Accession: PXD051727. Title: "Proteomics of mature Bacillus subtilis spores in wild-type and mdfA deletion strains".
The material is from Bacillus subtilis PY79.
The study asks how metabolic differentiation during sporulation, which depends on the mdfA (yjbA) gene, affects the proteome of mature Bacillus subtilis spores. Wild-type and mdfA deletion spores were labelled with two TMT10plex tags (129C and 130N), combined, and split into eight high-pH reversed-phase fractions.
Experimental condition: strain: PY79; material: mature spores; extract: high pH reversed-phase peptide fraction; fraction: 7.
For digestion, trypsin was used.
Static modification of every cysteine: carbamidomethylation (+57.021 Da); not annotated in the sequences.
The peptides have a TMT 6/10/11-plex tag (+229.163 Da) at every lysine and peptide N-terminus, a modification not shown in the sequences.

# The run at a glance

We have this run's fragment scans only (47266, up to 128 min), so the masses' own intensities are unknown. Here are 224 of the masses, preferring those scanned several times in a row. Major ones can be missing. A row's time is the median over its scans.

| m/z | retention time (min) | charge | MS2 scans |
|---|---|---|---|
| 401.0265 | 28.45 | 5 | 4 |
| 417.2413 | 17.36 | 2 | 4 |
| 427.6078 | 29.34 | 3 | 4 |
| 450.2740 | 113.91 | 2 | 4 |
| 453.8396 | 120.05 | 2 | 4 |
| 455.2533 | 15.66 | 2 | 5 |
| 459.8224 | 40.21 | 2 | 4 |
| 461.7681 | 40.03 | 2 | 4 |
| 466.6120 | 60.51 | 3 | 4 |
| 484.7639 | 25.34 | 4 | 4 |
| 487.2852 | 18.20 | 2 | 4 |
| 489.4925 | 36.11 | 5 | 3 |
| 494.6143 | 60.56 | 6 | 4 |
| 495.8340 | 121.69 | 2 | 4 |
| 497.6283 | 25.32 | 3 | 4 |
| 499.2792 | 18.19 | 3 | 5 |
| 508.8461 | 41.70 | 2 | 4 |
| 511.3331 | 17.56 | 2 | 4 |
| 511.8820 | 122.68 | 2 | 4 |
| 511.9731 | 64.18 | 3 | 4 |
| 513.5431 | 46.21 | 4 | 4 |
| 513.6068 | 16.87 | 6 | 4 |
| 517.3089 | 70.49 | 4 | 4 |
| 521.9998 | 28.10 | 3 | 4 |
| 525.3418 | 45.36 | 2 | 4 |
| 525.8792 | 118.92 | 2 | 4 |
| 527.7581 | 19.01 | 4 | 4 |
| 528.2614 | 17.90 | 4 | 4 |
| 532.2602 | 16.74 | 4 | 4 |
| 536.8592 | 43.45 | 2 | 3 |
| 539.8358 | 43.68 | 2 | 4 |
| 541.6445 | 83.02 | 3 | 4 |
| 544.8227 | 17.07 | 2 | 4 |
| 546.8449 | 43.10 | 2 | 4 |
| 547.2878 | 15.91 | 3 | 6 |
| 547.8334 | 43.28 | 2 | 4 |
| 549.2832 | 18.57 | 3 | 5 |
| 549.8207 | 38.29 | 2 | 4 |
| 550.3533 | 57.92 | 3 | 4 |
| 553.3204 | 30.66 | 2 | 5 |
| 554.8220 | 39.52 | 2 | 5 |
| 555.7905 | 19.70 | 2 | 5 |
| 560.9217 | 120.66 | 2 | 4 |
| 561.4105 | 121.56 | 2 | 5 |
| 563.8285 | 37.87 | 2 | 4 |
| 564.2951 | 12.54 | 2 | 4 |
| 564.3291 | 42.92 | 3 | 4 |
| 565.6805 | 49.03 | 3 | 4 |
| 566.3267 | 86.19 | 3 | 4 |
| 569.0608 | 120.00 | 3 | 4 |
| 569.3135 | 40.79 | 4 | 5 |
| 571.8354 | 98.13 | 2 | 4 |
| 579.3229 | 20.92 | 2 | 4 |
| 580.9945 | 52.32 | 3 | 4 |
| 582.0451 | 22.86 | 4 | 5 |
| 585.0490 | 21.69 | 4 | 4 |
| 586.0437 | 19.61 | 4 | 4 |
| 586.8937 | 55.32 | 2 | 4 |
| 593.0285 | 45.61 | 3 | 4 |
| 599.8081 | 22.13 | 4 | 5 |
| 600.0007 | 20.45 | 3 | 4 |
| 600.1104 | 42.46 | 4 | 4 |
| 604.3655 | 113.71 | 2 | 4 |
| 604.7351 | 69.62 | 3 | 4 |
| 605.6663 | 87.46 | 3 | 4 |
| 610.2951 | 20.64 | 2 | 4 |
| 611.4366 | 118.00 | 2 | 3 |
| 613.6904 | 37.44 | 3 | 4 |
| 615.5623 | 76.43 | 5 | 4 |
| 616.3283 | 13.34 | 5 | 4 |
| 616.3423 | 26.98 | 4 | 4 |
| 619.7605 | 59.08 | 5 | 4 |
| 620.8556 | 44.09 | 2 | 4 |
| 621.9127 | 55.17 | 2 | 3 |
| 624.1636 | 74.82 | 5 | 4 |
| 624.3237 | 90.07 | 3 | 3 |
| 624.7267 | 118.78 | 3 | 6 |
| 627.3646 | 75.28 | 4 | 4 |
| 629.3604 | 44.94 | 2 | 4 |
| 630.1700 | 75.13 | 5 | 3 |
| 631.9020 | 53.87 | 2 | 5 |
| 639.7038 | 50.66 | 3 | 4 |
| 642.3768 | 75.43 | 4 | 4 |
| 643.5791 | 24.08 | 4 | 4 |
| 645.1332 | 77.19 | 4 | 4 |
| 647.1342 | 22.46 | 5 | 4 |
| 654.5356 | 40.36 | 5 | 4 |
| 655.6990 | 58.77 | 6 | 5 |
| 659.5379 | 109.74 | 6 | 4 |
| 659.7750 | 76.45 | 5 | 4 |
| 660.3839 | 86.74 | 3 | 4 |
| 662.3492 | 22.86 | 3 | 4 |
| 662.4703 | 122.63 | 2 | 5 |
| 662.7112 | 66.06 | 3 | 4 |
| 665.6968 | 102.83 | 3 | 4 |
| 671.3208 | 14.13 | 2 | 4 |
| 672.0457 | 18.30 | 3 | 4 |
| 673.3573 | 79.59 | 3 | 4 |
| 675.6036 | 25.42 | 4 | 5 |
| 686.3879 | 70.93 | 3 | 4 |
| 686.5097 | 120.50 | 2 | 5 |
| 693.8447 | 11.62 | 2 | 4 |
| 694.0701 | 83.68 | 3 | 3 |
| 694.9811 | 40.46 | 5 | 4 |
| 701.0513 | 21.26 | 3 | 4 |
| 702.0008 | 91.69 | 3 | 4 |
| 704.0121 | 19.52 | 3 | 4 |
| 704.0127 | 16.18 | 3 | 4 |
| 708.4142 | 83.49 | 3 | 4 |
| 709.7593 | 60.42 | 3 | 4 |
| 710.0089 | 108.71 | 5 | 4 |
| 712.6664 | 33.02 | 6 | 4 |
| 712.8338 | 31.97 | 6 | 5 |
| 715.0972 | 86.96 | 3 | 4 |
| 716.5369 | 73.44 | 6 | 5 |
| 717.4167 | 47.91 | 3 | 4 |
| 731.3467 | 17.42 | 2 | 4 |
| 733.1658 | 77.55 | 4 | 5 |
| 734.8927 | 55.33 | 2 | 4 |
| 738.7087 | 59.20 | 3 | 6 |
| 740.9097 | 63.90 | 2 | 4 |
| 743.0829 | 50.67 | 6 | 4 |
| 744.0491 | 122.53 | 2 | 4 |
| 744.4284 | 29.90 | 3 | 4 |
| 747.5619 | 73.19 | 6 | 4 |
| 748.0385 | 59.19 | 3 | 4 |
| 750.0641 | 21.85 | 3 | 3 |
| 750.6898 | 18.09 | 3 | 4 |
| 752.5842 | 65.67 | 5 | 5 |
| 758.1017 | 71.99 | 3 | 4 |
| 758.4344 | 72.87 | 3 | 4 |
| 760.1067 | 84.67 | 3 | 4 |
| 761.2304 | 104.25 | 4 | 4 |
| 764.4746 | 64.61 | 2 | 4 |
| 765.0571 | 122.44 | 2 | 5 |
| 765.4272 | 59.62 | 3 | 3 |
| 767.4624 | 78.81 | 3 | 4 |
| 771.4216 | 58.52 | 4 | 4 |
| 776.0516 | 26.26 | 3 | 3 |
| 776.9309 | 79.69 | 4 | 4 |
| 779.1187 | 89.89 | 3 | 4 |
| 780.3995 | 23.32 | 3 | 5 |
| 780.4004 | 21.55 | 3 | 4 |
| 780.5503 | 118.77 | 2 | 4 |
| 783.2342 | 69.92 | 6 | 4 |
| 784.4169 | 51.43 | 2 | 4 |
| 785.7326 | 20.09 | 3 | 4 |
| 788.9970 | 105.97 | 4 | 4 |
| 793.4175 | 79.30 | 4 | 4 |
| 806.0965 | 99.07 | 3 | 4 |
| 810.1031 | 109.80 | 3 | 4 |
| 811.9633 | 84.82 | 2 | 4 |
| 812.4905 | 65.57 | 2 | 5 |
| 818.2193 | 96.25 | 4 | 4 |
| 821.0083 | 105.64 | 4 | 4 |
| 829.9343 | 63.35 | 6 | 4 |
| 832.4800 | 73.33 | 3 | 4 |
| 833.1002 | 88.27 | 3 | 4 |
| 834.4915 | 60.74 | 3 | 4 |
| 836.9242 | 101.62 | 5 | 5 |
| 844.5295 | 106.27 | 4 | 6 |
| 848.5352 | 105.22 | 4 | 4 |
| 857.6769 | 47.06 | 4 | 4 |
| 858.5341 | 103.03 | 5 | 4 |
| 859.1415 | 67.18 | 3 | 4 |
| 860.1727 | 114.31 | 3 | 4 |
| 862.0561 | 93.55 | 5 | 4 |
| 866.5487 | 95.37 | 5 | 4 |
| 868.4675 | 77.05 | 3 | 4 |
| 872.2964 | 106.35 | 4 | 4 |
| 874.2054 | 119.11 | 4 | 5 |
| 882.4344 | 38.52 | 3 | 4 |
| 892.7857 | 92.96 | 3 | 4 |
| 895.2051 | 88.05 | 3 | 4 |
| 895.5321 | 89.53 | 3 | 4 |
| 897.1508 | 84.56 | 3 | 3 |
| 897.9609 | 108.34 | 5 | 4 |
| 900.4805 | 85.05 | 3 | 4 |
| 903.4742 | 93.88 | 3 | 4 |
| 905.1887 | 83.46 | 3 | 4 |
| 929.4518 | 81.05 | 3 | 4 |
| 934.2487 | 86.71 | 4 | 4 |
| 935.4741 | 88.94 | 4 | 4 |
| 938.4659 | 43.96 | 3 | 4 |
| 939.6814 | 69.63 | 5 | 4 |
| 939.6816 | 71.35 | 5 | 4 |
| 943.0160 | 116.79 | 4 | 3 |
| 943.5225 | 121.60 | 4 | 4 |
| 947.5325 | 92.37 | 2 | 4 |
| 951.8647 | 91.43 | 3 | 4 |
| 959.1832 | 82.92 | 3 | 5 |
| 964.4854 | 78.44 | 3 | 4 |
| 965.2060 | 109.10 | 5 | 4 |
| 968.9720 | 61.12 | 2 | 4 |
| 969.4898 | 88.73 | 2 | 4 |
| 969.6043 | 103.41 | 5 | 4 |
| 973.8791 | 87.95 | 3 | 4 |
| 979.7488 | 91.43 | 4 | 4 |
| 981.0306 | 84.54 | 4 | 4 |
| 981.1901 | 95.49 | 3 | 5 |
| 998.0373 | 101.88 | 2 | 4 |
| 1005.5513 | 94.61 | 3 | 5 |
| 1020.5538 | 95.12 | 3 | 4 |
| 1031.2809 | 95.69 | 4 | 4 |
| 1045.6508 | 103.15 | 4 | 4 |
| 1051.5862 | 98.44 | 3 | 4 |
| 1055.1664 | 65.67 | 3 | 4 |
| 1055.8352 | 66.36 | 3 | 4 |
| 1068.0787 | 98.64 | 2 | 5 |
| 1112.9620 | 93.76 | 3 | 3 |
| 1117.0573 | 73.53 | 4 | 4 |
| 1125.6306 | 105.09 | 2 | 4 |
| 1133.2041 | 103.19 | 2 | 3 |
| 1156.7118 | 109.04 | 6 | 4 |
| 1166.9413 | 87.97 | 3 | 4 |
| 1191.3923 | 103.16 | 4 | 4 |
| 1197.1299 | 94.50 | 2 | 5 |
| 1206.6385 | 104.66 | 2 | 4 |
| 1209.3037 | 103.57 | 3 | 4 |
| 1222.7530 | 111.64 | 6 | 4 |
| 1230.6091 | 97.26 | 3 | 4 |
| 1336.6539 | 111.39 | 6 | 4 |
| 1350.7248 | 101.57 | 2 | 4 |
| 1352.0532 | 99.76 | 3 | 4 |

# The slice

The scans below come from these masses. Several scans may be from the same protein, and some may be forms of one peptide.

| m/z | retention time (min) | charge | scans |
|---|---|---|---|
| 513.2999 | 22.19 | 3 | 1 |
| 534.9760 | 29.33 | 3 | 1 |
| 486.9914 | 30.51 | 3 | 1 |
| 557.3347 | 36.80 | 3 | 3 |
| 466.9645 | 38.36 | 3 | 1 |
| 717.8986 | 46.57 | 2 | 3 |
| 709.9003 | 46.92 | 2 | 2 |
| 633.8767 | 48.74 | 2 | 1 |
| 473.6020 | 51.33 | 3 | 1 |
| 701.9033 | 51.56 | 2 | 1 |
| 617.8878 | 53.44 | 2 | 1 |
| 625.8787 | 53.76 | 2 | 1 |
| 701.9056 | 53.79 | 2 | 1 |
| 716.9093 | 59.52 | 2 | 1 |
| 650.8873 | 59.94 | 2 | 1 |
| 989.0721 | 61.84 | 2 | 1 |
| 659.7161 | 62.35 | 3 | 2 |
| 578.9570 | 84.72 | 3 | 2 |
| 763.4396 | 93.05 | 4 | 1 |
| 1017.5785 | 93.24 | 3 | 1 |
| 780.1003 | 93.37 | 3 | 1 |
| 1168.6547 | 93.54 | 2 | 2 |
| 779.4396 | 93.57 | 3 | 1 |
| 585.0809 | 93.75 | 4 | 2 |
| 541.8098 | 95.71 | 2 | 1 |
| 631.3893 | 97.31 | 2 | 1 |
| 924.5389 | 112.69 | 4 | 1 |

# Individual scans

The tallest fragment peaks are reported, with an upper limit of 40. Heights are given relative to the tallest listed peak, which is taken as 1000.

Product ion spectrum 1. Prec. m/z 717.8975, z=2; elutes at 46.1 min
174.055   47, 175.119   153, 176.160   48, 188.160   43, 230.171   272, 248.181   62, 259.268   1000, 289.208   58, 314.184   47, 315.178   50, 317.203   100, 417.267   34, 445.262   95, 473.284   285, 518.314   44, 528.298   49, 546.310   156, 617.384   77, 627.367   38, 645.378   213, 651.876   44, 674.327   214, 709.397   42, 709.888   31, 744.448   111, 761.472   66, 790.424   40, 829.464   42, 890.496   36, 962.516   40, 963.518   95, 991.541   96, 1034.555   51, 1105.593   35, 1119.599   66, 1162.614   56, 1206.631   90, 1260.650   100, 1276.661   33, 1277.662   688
Interpretation: SQTVVW(diox)AAGVR (0.90)
Peak labels: 175.119 (y1) | 230.171 (cleaved tag) | 289.208 (a1) | 314.184 (y3-NH3) | 317.203 (b1) | 417.267 (a2) | 445.262 (b2) | 473.284 (y5) | 518.314 (a3) | 528.298 (b3-H2O) | 546.310 (b3) | 617.384 (a4) | 627.367 (b4-H2O) | 645.378 (b4) | 674.327 (y6-NH3) | 744.448 (b5) | 790.424 (y7) | 962.516 (b6)

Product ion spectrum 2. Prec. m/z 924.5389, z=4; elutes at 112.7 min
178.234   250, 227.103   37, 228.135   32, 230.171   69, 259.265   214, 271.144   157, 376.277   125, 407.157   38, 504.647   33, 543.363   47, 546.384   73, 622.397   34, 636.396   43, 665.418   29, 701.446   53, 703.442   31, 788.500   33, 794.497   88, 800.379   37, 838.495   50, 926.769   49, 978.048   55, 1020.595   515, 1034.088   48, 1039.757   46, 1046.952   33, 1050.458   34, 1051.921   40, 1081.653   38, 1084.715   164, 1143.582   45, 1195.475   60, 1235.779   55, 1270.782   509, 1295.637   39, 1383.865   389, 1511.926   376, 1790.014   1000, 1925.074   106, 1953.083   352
Interpretation: KVVLAN(deam)GELQYDYLVIGLGAVPETFGIK (0.85); alternatively something else (0.15)
Peak labels: 227.103 (int PE) | 228.135 (int GLG) | 230.171 (cleaved tag) | 376.277 (y1) | 407.157 (int QYD) | 546.384 (y3) | 794.497 (y5) | 1020.595 (y7) | 1084.715 (b6) | 1270.782 (b8) | 1383.865 (b9) | 1511.926 (b10) | 1790.014 (b12) | 1925.074 (a13) | 1953.083 (b13)

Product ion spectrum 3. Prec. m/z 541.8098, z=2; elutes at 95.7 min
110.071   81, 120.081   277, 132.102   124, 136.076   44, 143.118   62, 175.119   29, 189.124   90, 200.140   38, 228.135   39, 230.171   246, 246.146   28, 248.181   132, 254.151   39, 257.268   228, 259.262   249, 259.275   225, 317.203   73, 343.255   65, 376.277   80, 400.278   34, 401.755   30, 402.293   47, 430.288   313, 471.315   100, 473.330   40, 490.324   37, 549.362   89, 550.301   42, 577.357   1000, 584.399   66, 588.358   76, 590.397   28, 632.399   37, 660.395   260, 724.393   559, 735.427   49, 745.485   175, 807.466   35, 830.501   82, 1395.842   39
Interpretation: SLFM(ox)IGGL (0.99)
Peak labels: 120.081 (imm. F) | 132.102 (y1) | 189.124 (y2) | 228.135 (y3-H2O) | 230.171 (cleaved tag) | 246.146 (y3) | 317.203 (b1) | 402.293 (a2) | 430.288 (b2) | 549.362 (a3) | 577.357 (b3) | 660.395 (b4-CH4SO) | 724.393 (b4) | 830.501 (b6-CH4SO)

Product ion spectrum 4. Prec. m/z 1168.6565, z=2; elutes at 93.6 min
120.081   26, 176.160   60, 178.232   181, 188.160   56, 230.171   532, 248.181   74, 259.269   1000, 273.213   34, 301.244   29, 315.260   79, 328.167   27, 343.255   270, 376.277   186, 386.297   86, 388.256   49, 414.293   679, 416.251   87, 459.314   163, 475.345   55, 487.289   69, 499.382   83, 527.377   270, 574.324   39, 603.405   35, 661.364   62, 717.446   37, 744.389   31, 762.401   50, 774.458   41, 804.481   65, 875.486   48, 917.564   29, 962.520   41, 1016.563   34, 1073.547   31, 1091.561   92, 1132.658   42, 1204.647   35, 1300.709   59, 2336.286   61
Interpretation: WASSTLSEISQLSNQVK (0.90)
Peak labels: 230.171 (cleaved tag) | 376.277 (y1) | 388.256 (a1) | 416.251 (b1) | 475.345 (y2) | 487.289 (b2) | 574.324 (b3) | 603.405 (y3) | 717.446 (y4) | 744.389 (b5-H2O) | 762.401 (b5) | 804.481 (y5) | 875.486 (b6) | 917.564 (y6) | 962.520 (b7) | 1073.547 (b8-H2O) | 1091.561 (b8) | 1132.658 (y8) | 1204.647 (b9) | 2336.286 (p)

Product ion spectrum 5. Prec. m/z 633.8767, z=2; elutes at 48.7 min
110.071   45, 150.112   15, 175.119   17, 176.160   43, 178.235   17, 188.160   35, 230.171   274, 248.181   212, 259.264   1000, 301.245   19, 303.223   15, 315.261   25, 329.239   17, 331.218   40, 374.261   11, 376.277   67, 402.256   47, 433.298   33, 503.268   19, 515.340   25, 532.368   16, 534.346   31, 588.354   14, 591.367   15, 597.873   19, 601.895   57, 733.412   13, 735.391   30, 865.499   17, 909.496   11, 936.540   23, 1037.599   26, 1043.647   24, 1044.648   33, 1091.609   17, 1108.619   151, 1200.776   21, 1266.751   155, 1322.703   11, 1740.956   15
Interpretation: TALW(diox)TGK (0.40); alternatively something else (0.60)
Peak labels: 230.171 (cleaved tag) | 303.223 (a1) | 331.218 (b1) | 374.261 (a2) | 376.277 (y1) | 402.256 (b2) | 433.298 (y2) | 515.340 (b3) | 534.346 (y3) | 733.412 (b4) | 735.391 (y4-NH3) | 865.499 (y5) | 936.540 (y6) | 1266.751 (p)

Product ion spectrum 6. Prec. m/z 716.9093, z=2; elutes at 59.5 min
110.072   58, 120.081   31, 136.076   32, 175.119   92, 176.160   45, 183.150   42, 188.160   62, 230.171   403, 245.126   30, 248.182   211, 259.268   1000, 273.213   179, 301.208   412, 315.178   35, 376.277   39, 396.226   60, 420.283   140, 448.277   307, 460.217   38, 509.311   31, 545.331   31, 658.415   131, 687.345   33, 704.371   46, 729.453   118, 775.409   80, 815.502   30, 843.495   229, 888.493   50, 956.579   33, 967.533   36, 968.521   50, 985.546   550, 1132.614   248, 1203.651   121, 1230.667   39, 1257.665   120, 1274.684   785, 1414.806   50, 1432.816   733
Interpretation: AFPIANINTSR (0.99)
Peak labels: 120.081 (imm. F) | 175.119 (y1) | 230.171 (cleaved tag) | 245.126 (y2-NH3) | 273.213 (a1) | 301.208 (b1) | 396.226 (int PIAN) | 420.283 (a2) | 448.277 (b2) | 460.217 (y4-NH3) | 509.311 (int PIANI) | 545.331 (b3) | 658.415 (b4) | 687.345 (y6-NH3) | 704.371 (y6) | 729.453 (b5) | 775.409 (y7) | 815.502 (a6) | 843.495 (b6) | 888.493 (y8) | 956.579 (b7) | 967.533 (y9-H2O) | 968.521 (y9-NH3) | 985.546 (y9) | 1132.614 (y10) | 1432.816 (p)

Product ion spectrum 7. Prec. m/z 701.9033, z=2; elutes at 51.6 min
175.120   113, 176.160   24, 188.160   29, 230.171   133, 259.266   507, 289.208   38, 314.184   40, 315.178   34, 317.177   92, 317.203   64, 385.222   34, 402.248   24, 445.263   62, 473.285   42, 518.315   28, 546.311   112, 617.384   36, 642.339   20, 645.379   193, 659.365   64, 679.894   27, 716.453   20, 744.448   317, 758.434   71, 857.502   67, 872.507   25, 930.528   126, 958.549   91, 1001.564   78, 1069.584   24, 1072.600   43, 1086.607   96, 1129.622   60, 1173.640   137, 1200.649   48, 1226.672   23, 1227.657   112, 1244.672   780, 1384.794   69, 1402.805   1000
Compared with scan 1, the neutral mass is about 31.99 Da lighter. Shared peaks include scan 1's b1, b2, b3, b4, b5, y1 and y5. Shifted by that mass: scan 1's b6 to 930.528, y7 to 758.434.
Interpretation: SQTVVWAAGVR (0.99)
Peak labels: 175.120 (y1) | 230.171 (cleaved tag) | 289.208 (a1) | 314.184 (y3-NH3) | 317.203 (b1) | 385.222 (y4-NH3) | 402.248 (y4) | 445.263 (b2) | 473.285 (y5) | 518.315 (a3) | 546.311 (b3) | 617.384 (a4) | 642.339 (y6-NH3) | 645.379 (b4) | 659.365 (y6) | 716.453 (a5) | 744.448 (b5) | 758.434 (y7) | 857.502 (y8) | 930.528 (b6) | 958.549 (y9) | 1001.564 (b7) | 1069.584 (y10-NH3) | 1072.600 (b8) | 1086.607 (y10) | 1129.622 (b9) | 1402.805 (p)

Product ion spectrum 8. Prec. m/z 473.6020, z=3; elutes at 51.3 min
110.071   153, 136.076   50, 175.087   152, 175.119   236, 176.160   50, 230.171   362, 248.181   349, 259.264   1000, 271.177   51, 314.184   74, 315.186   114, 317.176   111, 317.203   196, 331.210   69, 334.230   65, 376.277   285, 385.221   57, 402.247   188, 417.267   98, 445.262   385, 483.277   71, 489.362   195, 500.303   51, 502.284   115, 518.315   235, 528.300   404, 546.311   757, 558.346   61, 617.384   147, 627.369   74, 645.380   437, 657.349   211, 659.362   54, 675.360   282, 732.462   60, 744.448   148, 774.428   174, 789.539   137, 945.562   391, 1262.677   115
Compared with scan 7, the neutral mass is about 15.99 Da heavier. The peaks in common include that scan's b1, b2, b3, b4, b5, y1 and y4. Shifted by that mass: scan 7's y6 to 675.360, y7 to 774.428.
Interpretation: SQTVVW(ox)AAGVR (0.75); alternatively something else (0.25)
Peak labels: 175.119 (y1) | 230.171 (cleaved tag) | 314.184 (y3-NH3) | 317.203 (b1) | 331.210 (y3) | 385.221 (y4-NH3) | 402.247 (y4) | 417.267 (a2) | 445.262 (b2) | 518.315 (a3) | 528.300 (b3-H2O) | 546.311 (b3) | 617.384 (a4) | 627.369 (b4-H2O) | 645.380 (b4) | 675.360 (y6) | 744.448 (b5) | 774.428 (y7)

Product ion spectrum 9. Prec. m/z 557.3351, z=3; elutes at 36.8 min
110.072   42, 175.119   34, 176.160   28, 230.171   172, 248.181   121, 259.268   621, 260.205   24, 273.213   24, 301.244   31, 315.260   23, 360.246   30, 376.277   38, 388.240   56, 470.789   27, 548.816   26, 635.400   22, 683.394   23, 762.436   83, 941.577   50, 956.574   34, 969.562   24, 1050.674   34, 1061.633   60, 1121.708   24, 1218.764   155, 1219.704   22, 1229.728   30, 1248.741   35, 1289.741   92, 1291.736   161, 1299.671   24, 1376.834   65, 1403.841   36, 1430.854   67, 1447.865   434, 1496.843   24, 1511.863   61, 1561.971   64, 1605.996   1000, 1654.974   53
Interpretation: GTPASFM(ox)KK (0.30); alternatively something else (0.70)
Peak labels: 230.171 (cleaved tag) | 360.246 (a2) | 376.277 (y1) | 388.240 (b2) | 683.394 (y8-H2O++) | 1050.674 (y5-CH4SO) | 1121.708 (y6-CH4SO) | 1218.764 (y7-CH4SO)

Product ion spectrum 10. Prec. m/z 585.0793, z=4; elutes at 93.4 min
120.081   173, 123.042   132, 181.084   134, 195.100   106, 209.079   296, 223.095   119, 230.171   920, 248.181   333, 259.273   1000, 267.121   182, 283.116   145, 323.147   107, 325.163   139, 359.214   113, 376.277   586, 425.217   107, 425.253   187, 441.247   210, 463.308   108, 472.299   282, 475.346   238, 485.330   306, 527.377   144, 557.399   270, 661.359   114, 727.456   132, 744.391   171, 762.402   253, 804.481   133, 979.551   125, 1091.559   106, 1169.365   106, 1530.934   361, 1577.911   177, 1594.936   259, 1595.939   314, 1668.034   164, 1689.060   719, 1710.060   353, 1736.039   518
Interpretation: WASSTLSEISQLSNQVK selected as M+1 (0.90)
Peak labels: 230.171 (cleaved tag) | 376.277 (y1) | 475.346 (y2) | 661.359 (b4) | 744.391 (b5-H2O) | 762.402 (b5) | 804.481 (y5) | 1091.559 (b8)

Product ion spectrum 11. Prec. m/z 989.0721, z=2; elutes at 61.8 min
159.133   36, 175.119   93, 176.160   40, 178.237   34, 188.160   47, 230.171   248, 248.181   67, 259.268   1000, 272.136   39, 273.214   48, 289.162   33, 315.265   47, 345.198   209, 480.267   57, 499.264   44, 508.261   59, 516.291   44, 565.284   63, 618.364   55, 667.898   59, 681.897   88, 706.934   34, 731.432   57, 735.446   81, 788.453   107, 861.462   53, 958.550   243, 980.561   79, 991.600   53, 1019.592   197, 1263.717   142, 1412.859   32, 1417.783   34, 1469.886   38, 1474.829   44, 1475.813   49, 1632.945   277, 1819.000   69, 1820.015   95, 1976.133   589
Interpretation: DYGPKPFVVNINR (0.99)
Peak labels: 175.119 (y1) | 230.171 (cleaved tag) | 272.136 (y2-NH3) | 289.162 (y2) | 345.198 (b1) | 480.267 (a2) | 499.264 (y4-NH3) | 508.261 (b2) | 516.291 (y4) | 565.284 (b3) | 681.897 (b8++) | 706.934 (y10++) | 731.432 (b9++) | 735.446 (y11++) | 788.453 (b10++) | 958.550 (y8) | 980.561 (p-NH3++) | 991.600 (a5) | 1019.592 (b5) | 1263.717 (b7) | 1412.859 (y10) | 1469.886 (y11) | 1632.945 (y12)

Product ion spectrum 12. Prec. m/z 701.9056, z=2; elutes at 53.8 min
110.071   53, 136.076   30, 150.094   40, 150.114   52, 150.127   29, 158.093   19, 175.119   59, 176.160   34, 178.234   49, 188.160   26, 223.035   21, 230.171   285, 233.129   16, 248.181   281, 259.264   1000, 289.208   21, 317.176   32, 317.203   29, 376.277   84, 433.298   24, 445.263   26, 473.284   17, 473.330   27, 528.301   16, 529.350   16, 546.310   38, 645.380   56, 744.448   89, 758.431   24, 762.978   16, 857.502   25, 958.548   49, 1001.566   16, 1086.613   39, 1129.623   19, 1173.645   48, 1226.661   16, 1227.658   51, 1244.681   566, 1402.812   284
Same precursor as scan 7, but 2 min later. Shared peaks include that scan's b7, b9, y1, y5, y7, y8, y9 and y10.
Interpretation: SQTVVWAAGVR (0.90)
Peak labels: 158.093 (y1-NH3) | 175.119 (y1) | 230.171 (cleaved tag) | 289.208 (a1) | 317.203 (b1) | 445.263 (b2) | 473.284 (y5) | 528.301 (b3-H2O) | 546.310 (b3) | 645.380 (b4) | 744.448 (b5) | 758.431 (y7) | 857.502 (y8) | 958.548 (y9) | 1001.566 (b7) | 1086.613 (y10) | 1129.623 (b9) | 1402.812 (p)

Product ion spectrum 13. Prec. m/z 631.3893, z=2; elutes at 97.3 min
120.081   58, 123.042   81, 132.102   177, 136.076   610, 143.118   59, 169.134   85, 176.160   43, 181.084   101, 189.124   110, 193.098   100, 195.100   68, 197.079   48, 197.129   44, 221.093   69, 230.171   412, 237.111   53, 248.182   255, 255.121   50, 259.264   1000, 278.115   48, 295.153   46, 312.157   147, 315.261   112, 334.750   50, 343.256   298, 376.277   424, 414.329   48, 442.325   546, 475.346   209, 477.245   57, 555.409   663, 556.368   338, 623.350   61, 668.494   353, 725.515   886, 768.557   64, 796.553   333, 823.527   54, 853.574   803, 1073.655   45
Interpretation: IVILGAGYGGL (0.99)
Peak labels: 132.102 (y1) | 136.076 (imm. Y) | 189.124 (y2) | 193.098 (int GY-CO) | 221.093 (int GY) | 230.171 (cleaved tag) | 278.115 (int GYG) | 315.261 (a1) | 343.256 (b1) | 414.329 (a2) | 442.325 (b2) | 555.409 (b3) | 668.494 (b4) | 725.515 (b5) | 768.557 (a6) | 796.553 (b6) | 853.574 (b7) | 1073.655 (b9)

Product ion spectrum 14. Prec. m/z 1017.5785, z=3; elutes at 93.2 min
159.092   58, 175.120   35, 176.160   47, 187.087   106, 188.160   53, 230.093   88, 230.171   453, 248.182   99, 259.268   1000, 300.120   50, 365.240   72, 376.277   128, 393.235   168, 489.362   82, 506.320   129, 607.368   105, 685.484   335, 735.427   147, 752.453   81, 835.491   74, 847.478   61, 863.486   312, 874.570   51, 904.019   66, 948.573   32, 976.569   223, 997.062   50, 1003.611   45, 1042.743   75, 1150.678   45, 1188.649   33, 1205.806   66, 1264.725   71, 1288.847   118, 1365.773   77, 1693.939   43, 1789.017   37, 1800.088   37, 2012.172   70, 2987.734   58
Interpretation: YLTQQLPDSYFIM(ox)YKPVLK (0.99)
Peak labels: 230.171 (cleaved tag) | 300.120 (int PDS) | 365.240 (a1) | 376.277 (y1) | 393.235 (b1) | 489.362 (y2) | 506.320 (b2) | 607.368 (b3) | 685.484 (y4) | 735.427 (b4) | 835.491 (a5) | 863.486 (b5) | 948.573 (a6) | 976.569 (b6) | 1042.743 (y5) | 1188.649 (b8) | 1205.806 (y6) | 1288.847 (y7-CH4SO)

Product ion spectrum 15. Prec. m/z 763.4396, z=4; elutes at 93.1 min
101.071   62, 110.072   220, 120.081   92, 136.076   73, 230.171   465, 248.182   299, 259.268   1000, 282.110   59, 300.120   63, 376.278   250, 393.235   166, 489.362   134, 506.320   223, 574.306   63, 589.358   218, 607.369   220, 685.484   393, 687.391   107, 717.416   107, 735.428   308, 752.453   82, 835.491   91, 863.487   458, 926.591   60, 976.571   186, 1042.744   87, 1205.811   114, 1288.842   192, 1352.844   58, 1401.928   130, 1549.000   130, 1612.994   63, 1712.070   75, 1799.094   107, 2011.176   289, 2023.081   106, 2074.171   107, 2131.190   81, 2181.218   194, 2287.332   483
Same neutral mass as scan 14, in a different charge state and at about the same time. The peaks in common include scan 14's b4, b5, b6, y1, y2, y4, y5 and y6.
Interpretation: YLTQQLPDSYFIM(ox)YKPVLK (0.99)
Peak labels: 101.071 (imm. Q) | 120.081 (imm. F) | 136.076 (imm. Y) | 230.171 (cleaved tag) | 282.110 (int PDS-H2O) | 300.120 (int PDS) | 376.278 (y1) | 393.235 (b1) | 489.362 (y2) | 506.320 (b2) | 589.358 (b3-H2O) | 607.369 (b3) | 685.484 (y4) | 717.416 (b4-H2O) | 735.428 (b4) | 835.491 (a5) | 863.487 (b5) | 976.571 (b6) | 1042.744 (y5) | 1205.811 (y6) | 1288.842 (y7-CH4SO) | 1352.844 (y7) | 1401.928 (y8-CH4SO) | 1549.000 (y9-CH4SO) | 1612.994 (y9) | 1712.070 (y10-CH4SO) | 1799.094 (y11-CH4SO) | 2011.176 (y13-CH4SO)

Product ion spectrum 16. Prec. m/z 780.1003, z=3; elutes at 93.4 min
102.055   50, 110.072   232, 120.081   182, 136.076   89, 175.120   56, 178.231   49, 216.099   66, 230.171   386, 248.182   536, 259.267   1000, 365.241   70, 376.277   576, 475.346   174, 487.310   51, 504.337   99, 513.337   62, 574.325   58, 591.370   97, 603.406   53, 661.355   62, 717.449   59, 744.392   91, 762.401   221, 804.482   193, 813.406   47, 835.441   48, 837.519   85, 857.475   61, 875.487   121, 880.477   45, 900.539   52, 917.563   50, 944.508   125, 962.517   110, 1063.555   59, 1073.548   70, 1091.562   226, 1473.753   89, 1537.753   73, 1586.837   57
Interpretation: WASSTLSEISQLSNQVK selected as M+2 (0.98)
Peak labels: 102.055 (imm. E) | 230.171 (cleaved tag) | 376.277 (y1) | 475.346 (y2) | 574.325 (b3) | 603.406 (y3) | 661.355 (b4) | 717.449 (y4) | 744.392 (b5-H2O) | 762.401 (b5) | 804.482 (y5) | 857.475 (b6-H2O) | 875.487 (b6) | 900.539 (y6-NH3) | 917.563 (y6) | 944.508 (b7-H2O) | 962.517 (b7) | 1073.548 (b8-H2O) | 1091.562 (b8)

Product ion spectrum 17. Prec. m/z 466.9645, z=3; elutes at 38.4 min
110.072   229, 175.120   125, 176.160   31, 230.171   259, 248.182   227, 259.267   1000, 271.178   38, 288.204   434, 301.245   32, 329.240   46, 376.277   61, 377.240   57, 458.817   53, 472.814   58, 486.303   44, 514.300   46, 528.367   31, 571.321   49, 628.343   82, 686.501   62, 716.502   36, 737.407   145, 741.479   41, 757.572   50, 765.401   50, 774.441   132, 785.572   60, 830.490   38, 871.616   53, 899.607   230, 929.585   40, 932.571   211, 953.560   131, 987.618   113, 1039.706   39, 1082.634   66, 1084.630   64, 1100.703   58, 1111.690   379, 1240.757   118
Interpretation: VKVNPDLR (0.99)
Peak labels: 175.120 (y1) | 230.171 (cleaved tag) | 271.178 (y2-NH3) | 288.204 (y2) | 301.245 (a1) | 329.240 (b1) | 686.501 (b2) | 757.572 (a3) | 785.572 (b3) | 871.616 (a4) | 899.607 (b4) | 1111.690 (b6)

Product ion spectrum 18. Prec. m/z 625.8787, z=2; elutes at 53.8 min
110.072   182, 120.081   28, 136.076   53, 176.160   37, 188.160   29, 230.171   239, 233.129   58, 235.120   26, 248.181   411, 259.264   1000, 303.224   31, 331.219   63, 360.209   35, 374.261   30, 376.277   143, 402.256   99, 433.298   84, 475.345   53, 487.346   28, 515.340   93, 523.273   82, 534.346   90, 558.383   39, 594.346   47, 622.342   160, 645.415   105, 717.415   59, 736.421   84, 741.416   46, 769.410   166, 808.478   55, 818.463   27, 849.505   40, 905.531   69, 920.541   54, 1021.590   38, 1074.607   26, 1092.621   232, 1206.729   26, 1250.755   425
Interpretation: TALW(ox)TGK (0.90)
Peak labels: 230.171 (cleaved tag) | 303.224 (a1) | 331.219 (b1) | 374.261 (a2) | 376.277 (y1) | 402.256 (b2) | 433.298 (y2) | 487.346 (a3) | 515.340 (b3) | 534.346 (y3) | 717.415 (b4) | 736.421 (y4) | 818.463 (b5) | 849.505 (y5) | 920.541 (y6) | 1250.755 (p)

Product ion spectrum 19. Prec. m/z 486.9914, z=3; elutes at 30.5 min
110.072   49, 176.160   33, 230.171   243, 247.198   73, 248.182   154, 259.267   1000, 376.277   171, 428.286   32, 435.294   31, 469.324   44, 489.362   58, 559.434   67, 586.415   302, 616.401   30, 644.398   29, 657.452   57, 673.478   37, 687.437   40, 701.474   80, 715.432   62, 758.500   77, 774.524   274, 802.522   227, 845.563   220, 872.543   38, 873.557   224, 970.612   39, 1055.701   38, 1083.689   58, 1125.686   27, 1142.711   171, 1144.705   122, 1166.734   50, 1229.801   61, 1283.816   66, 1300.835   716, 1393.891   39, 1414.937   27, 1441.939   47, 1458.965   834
Interpretation: KNTAPIK (0.99)
Peak labels: 230.171 (cleaved tag) | 376.277 (y1) | 489.362 (y2) | 559.434 (a1) | 586.415 (y3) | 657.452 (y4) | 673.478 (a2) | 701.474 (b2) | 758.500 (y5) | 774.524 (a3) | 802.522 (b3) | 845.563 (a4) | 872.543 (y6) | 873.557 (b4) | 970.612 (b5) | 1055.701 (a6) | 1083.689 (b6) | 1458.965 (p)

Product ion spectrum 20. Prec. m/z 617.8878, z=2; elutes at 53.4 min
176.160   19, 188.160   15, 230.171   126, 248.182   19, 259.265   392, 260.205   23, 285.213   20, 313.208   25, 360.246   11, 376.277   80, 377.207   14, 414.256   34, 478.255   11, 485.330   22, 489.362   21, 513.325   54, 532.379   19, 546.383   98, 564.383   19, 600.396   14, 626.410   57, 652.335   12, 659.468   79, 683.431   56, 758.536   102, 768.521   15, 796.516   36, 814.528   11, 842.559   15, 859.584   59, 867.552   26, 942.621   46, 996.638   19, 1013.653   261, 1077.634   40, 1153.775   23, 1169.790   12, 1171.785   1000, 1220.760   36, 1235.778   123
Interpretation: TALWTGK (0.60); alternatively something else (0.40)
Peak labels: 230.171 (cleaved tag) | 376.277 (y1)
Looks chimeric with: M(ox)TVLGIK, charge 2, m/z 618.39; its peaks: 478.255 (b2) | 489.362 (y2) | 546.383 (y3) | 659.468 (y4) | 758.536 (y5) | 859.584 (y6)

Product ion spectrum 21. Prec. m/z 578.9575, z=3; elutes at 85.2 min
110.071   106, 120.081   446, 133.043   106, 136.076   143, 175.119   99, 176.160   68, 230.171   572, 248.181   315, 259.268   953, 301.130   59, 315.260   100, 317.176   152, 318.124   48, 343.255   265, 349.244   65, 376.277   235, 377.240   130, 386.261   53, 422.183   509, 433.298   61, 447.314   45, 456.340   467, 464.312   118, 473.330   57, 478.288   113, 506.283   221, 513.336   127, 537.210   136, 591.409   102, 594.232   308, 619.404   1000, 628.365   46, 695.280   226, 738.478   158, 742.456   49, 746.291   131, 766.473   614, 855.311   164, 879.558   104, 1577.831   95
Interpretation: IIYFLCTGN(deam)SCR selected as M+1 (0.90)
Peak labels: 120.081 (imm. F) | 133.043 (imm. C(cam)) | 136.076 (imm. Y) | 175.119 (y1) | 230.171 (cleaved tag) | 315.260 (a1) | 318.124 (y2-NH3) | 343.255 (b1) | 422.183 (y3) | 456.340 (b2) | 537.210 (y4) | 591.409 (a3) | 594.232 (y5) | 619.404 (b3) | 695.280 (y6) | 738.478 (a4) | 766.473 (b4) | 855.311 (y7) | 879.558 (b5)

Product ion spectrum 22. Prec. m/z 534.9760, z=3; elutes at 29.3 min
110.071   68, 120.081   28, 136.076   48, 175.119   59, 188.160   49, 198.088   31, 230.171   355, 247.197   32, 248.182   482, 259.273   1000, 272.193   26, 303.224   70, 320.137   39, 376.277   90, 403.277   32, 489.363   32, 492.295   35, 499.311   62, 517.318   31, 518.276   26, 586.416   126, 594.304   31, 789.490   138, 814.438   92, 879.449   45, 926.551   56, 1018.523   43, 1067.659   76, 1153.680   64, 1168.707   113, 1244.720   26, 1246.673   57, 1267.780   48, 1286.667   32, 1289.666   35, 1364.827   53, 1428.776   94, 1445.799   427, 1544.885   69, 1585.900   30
Interpretation: SKDHLNFQR (0.90)
Peak labels: 110.071 (imm. H) | 120.081 (imm. F) | 175.119 (y1) | 230.171 (cleaved tag) | 789.490 (b3) | 814.438 (y6) | 926.551 (b4) | 1153.680 (b6)

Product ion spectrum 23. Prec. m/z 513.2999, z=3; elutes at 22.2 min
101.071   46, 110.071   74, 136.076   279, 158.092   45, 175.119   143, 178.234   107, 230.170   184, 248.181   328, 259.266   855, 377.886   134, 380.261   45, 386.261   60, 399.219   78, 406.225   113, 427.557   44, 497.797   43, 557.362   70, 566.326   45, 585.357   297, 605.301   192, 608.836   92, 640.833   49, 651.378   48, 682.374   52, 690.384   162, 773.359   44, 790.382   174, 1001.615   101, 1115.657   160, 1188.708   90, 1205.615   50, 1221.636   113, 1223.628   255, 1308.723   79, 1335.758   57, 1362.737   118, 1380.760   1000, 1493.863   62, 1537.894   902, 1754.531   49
Interpretation: ATKQNNTFR (0.75); alternatively something else (0.25)
Peak labels: 101.071 (imm. Q) | 158.092 (y1-NH3) | 175.119 (y1) | 230.170 (cleaved tag) | 380.261 (b3++) | 1001.615 (b5) | 1115.657 (b6) | 1537.894 (p)
Looks chimeric with: VGQAYGQGTNSAR, charge 3, m/z 513.27; its peaks: 386.261 (b2) | 585.357 (b4) | 605.301 (y6) | 790.382 (y8) | 1205.615 (b10)

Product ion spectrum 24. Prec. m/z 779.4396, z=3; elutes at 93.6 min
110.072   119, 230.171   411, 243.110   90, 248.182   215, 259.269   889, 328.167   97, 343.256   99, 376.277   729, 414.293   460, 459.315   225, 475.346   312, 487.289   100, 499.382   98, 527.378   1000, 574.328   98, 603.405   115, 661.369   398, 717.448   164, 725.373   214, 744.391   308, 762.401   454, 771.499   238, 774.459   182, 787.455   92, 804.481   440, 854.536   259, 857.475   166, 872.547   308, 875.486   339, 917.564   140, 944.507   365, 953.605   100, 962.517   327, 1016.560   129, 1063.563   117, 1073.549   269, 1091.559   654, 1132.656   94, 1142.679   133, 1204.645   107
The same neutral mass as scan 4, at another charge and at about the same time. Shared peaks include that scan's b9, y1, y2, y3, y4, y5, y6 and y8.
Interpretation: WASSTLSEISQLSNQVK (0.90)
Peak labels: 230.171 (cleaved tag) | 243.110 (int NQ) | 376.277 (y1) | 475.346 (y2) | 487.289 (b2) | 603.405 (y3) | 717.448 (y4) | 744.391 (b5-H2O) | 762.401 (b5) | 787.455 (y5-NH3) | 804.481 (y5) | 857.475 (b6-H2O) | 875.486 (b6) | 917.564 (y6) | 944.507 (b7-H2O) | 962.517 (b7) | 1063.563 (a8) | 1073.549 (b8-H2O) | 1091.559 (b8) | 1132.656 (y8) | 1204.645 (b9)

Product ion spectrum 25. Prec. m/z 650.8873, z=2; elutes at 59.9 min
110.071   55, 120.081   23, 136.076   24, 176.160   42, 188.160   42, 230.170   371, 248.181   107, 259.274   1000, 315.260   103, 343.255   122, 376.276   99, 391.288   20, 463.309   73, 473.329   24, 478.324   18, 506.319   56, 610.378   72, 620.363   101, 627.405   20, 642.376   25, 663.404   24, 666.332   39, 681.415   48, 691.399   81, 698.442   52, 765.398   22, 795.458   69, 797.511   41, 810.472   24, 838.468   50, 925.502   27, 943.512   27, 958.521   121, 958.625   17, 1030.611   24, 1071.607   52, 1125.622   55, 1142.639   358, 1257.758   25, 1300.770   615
Interpretation: LYNAFSK (0.99)
Peak labels: 120.081 (imm. F) | 136.076 (imm. Y) | 230.170 (cleaved tag) | 315.260 (a1) | 343.255 (b1) | 376.276 (y1) | 463.309 (y2) | 478.324 (a2) | 506.319 (b2) | 610.378 (y3) | 620.363 (b3) | 642.376 (p-NH3++) | 663.404 (y4-H2O) | 681.415 (y4) | 691.399 (b4) | 795.458 (y5) | 810.472 (a5) | 838.468 (b5) | 925.502 (b6) | 958.521 (y6) | 1300.770 (p)

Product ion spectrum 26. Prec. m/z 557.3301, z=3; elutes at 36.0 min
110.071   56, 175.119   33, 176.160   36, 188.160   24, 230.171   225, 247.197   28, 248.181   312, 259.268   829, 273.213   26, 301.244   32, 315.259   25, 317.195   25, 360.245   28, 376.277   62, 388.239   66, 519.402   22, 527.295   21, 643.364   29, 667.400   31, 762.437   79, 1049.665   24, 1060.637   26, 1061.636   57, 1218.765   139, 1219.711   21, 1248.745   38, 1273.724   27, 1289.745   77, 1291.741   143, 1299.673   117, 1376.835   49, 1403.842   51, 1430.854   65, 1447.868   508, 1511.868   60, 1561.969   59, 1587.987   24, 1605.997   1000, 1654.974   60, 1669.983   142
Interpretation: GTPASFM(ox)KK (0.25); alternatively something else (0.75)
Peak labels: 230.171 (cleaved tag) | 360.245 (a2) | 376.277 (y1) | 388.239 (b2) | 643.364 (b5) | 1218.765 (y7-CH4SO) | 1669.983 (p)

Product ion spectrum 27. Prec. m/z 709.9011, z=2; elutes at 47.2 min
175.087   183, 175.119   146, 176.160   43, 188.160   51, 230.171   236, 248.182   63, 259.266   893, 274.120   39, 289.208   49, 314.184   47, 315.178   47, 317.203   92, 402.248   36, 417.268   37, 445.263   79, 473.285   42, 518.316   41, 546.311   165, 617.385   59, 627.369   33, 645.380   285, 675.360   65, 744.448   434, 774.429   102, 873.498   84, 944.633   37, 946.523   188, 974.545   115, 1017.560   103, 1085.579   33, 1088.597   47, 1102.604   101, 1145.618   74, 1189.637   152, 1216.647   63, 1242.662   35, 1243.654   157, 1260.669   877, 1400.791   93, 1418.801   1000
Against scan 12, the neutral mass is about 15.99 Da heavier. Recurring here: scan 12's b1, b2, b3, b4, b5, y1 and y5. Moved by the same mass: scan 12's b7 to 1017.560, b9 to 1145.618, y7 to 774.429, y8 to 873.498, y9 to 974.545.
Interpretation: SQTVVW(ox)AAGVR (0.90)
Peak labels: 175.119 (y1) | 230.171 (cleaved tag) | 289.208 (a1) | 314.184 (y3-NH3) | 317.203 (b1) | 402.248 (y4) | 417.268 (a2) | 445.263 (b2) | 473.285 (y5) | 518.316 (a3) | 546.311 (b3) | 617.385 (a4) | 627.369 (b4-H2O) | 645.380 (b4) | 675.360 (y6) | 744.448 (b5) | 774.429 (y7) | 873.498 (y8) | 946.523 (b6) | 974.545 (y9) | 1017.560 (b7) | 1085.579 (y10-NH3) | 1088.597 (b8) | 1102.604 (y10) | 1145.618 (b9) | 1418.801 (p)

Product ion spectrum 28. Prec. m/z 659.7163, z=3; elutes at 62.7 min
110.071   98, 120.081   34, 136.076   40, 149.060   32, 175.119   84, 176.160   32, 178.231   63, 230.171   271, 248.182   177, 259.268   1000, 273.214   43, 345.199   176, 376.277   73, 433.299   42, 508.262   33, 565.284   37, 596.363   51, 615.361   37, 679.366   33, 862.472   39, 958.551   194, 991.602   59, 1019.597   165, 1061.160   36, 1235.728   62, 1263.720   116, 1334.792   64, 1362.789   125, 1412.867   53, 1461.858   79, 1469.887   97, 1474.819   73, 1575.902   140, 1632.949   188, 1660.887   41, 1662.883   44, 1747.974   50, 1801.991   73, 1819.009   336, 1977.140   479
The same neutral mass as scan 11, in a different charge state. Recurring here: that scan's b3, b5, b7, y1, y8, y10, y11 and y12.
Interpretation: DYGPKPFVVNINR (0.99)
Peak labels: 120.081 (imm. F) | 136.076 (imm. Y) | 175.119 (y1) | 230.171 (cleaved tag) | 345.199 (b1) | 508.262 (b2) | 565.284 (b3) | 615.361 (y5) | 958.551 (y8) | 991.602 (a5) | 1019.597 (b5) | 1235.728 (a7) | 1263.720 (b7) | 1334.792 (a8) | 1362.789 (b8) | 1412.867 (y10) | 1461.858 (b9) | 1469.887 (y11) | 1575.902 (b10) | 1632.949 (y12) | 1977.140 (p)

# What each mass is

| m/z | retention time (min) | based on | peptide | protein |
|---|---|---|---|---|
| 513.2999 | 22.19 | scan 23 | ATKQNNTFR (uncertain) | yrkC, if the peptide is right |
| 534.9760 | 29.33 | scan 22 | SKDHLNFQR | yrkC |
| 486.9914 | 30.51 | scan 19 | KNTAPIK | ytlQ |
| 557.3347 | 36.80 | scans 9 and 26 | GTPASFM(ox)KK (only a guess) | yumB, if the peptide is right |
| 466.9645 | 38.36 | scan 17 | VKVNPDLR | yumB |
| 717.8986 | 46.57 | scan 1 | SQTVVW(diox)AAGVR | yumB |
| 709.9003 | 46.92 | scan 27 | SQTVVW(ox)AAGVR | yumB |
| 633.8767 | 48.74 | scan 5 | TALW(diox)TGK (only a guess) | yrkC, if the peptide is right |
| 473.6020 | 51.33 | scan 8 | SQTVVW(ox)AAGVR (uncertain) | yumB, if the peptide is right |
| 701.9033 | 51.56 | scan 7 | SQTVVWAAGVR | yumB |
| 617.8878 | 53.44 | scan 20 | TALWTGK (uncertain) | yrkC, if the peptide is right |
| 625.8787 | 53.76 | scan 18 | TALW(ox)TGK | yrkC |
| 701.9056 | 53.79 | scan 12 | SQTVVWAAGVR | yumB |
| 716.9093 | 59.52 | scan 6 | AFPIANINTSR | yumB |
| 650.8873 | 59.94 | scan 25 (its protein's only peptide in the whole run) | LYNAFSK | ymaE (rests on one peptide) |
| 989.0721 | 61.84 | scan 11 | DYGPKPFVVNINR | yrkC |
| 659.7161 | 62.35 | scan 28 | DYGPKPFVVNINR | yrkC |
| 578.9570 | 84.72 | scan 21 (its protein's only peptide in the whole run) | IIYFLCTGN(deam)SCR selected as M+1 | arsC (rests on one peptide) |
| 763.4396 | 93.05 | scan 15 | YLTQQLPDSYFIM(ox)YKPVLK | ytlQ |
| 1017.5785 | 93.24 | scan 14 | YLTQQLPDSYFIM(ox)YKPVLK | ytlQ |
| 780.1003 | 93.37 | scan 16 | WASSTLSEISQLSNQVK selected as M+2 | ytlQ |
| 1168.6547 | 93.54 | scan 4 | WASSTLSEISQLSNQVK | ytlQ |
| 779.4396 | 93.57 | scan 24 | WASSTLSEISQLSNQVK | ytlQ |
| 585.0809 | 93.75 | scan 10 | WASSTLSEISQLSNQVK selected as M+1 | ytlQ |
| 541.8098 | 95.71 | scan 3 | SLFM(ox)IGGL | yumB |
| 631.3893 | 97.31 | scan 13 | IVILGAGYGGL | yumB |
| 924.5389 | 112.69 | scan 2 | KVVLAN(deam)GELQYDYLVIGLGAVPETFGIK | yumB |

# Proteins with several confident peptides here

- Scans 1, 2, 3, 6, 7, 12, 13, 17 and 27: 6 peptides of NADH dehydrogenase-like protein YumB (yumB, O05267). These scans cover residues 8-18, 92-119, 125-135, 257-267, 284-291 and 387-394 of its 406 residues. Scans 8, 9 and 26 may belong here too.
- Scans 4, 10, 14, 15, 16, 19 and 24: 3 peptides of Uncharacterized protein YtlQ (ytlQ, O34471). These scans cover residues 116-132, 139-157 and 272-278 of its 304 residues.
- Scans 11, 18, 22 and 28: 3 peptides of Uncharacterized protein YrkC (yrkC, P54430). These scans cover residues 55-67, 77-83 and 124-132 of its 186 residues. Scans 5, 20 and 23 may belong here too.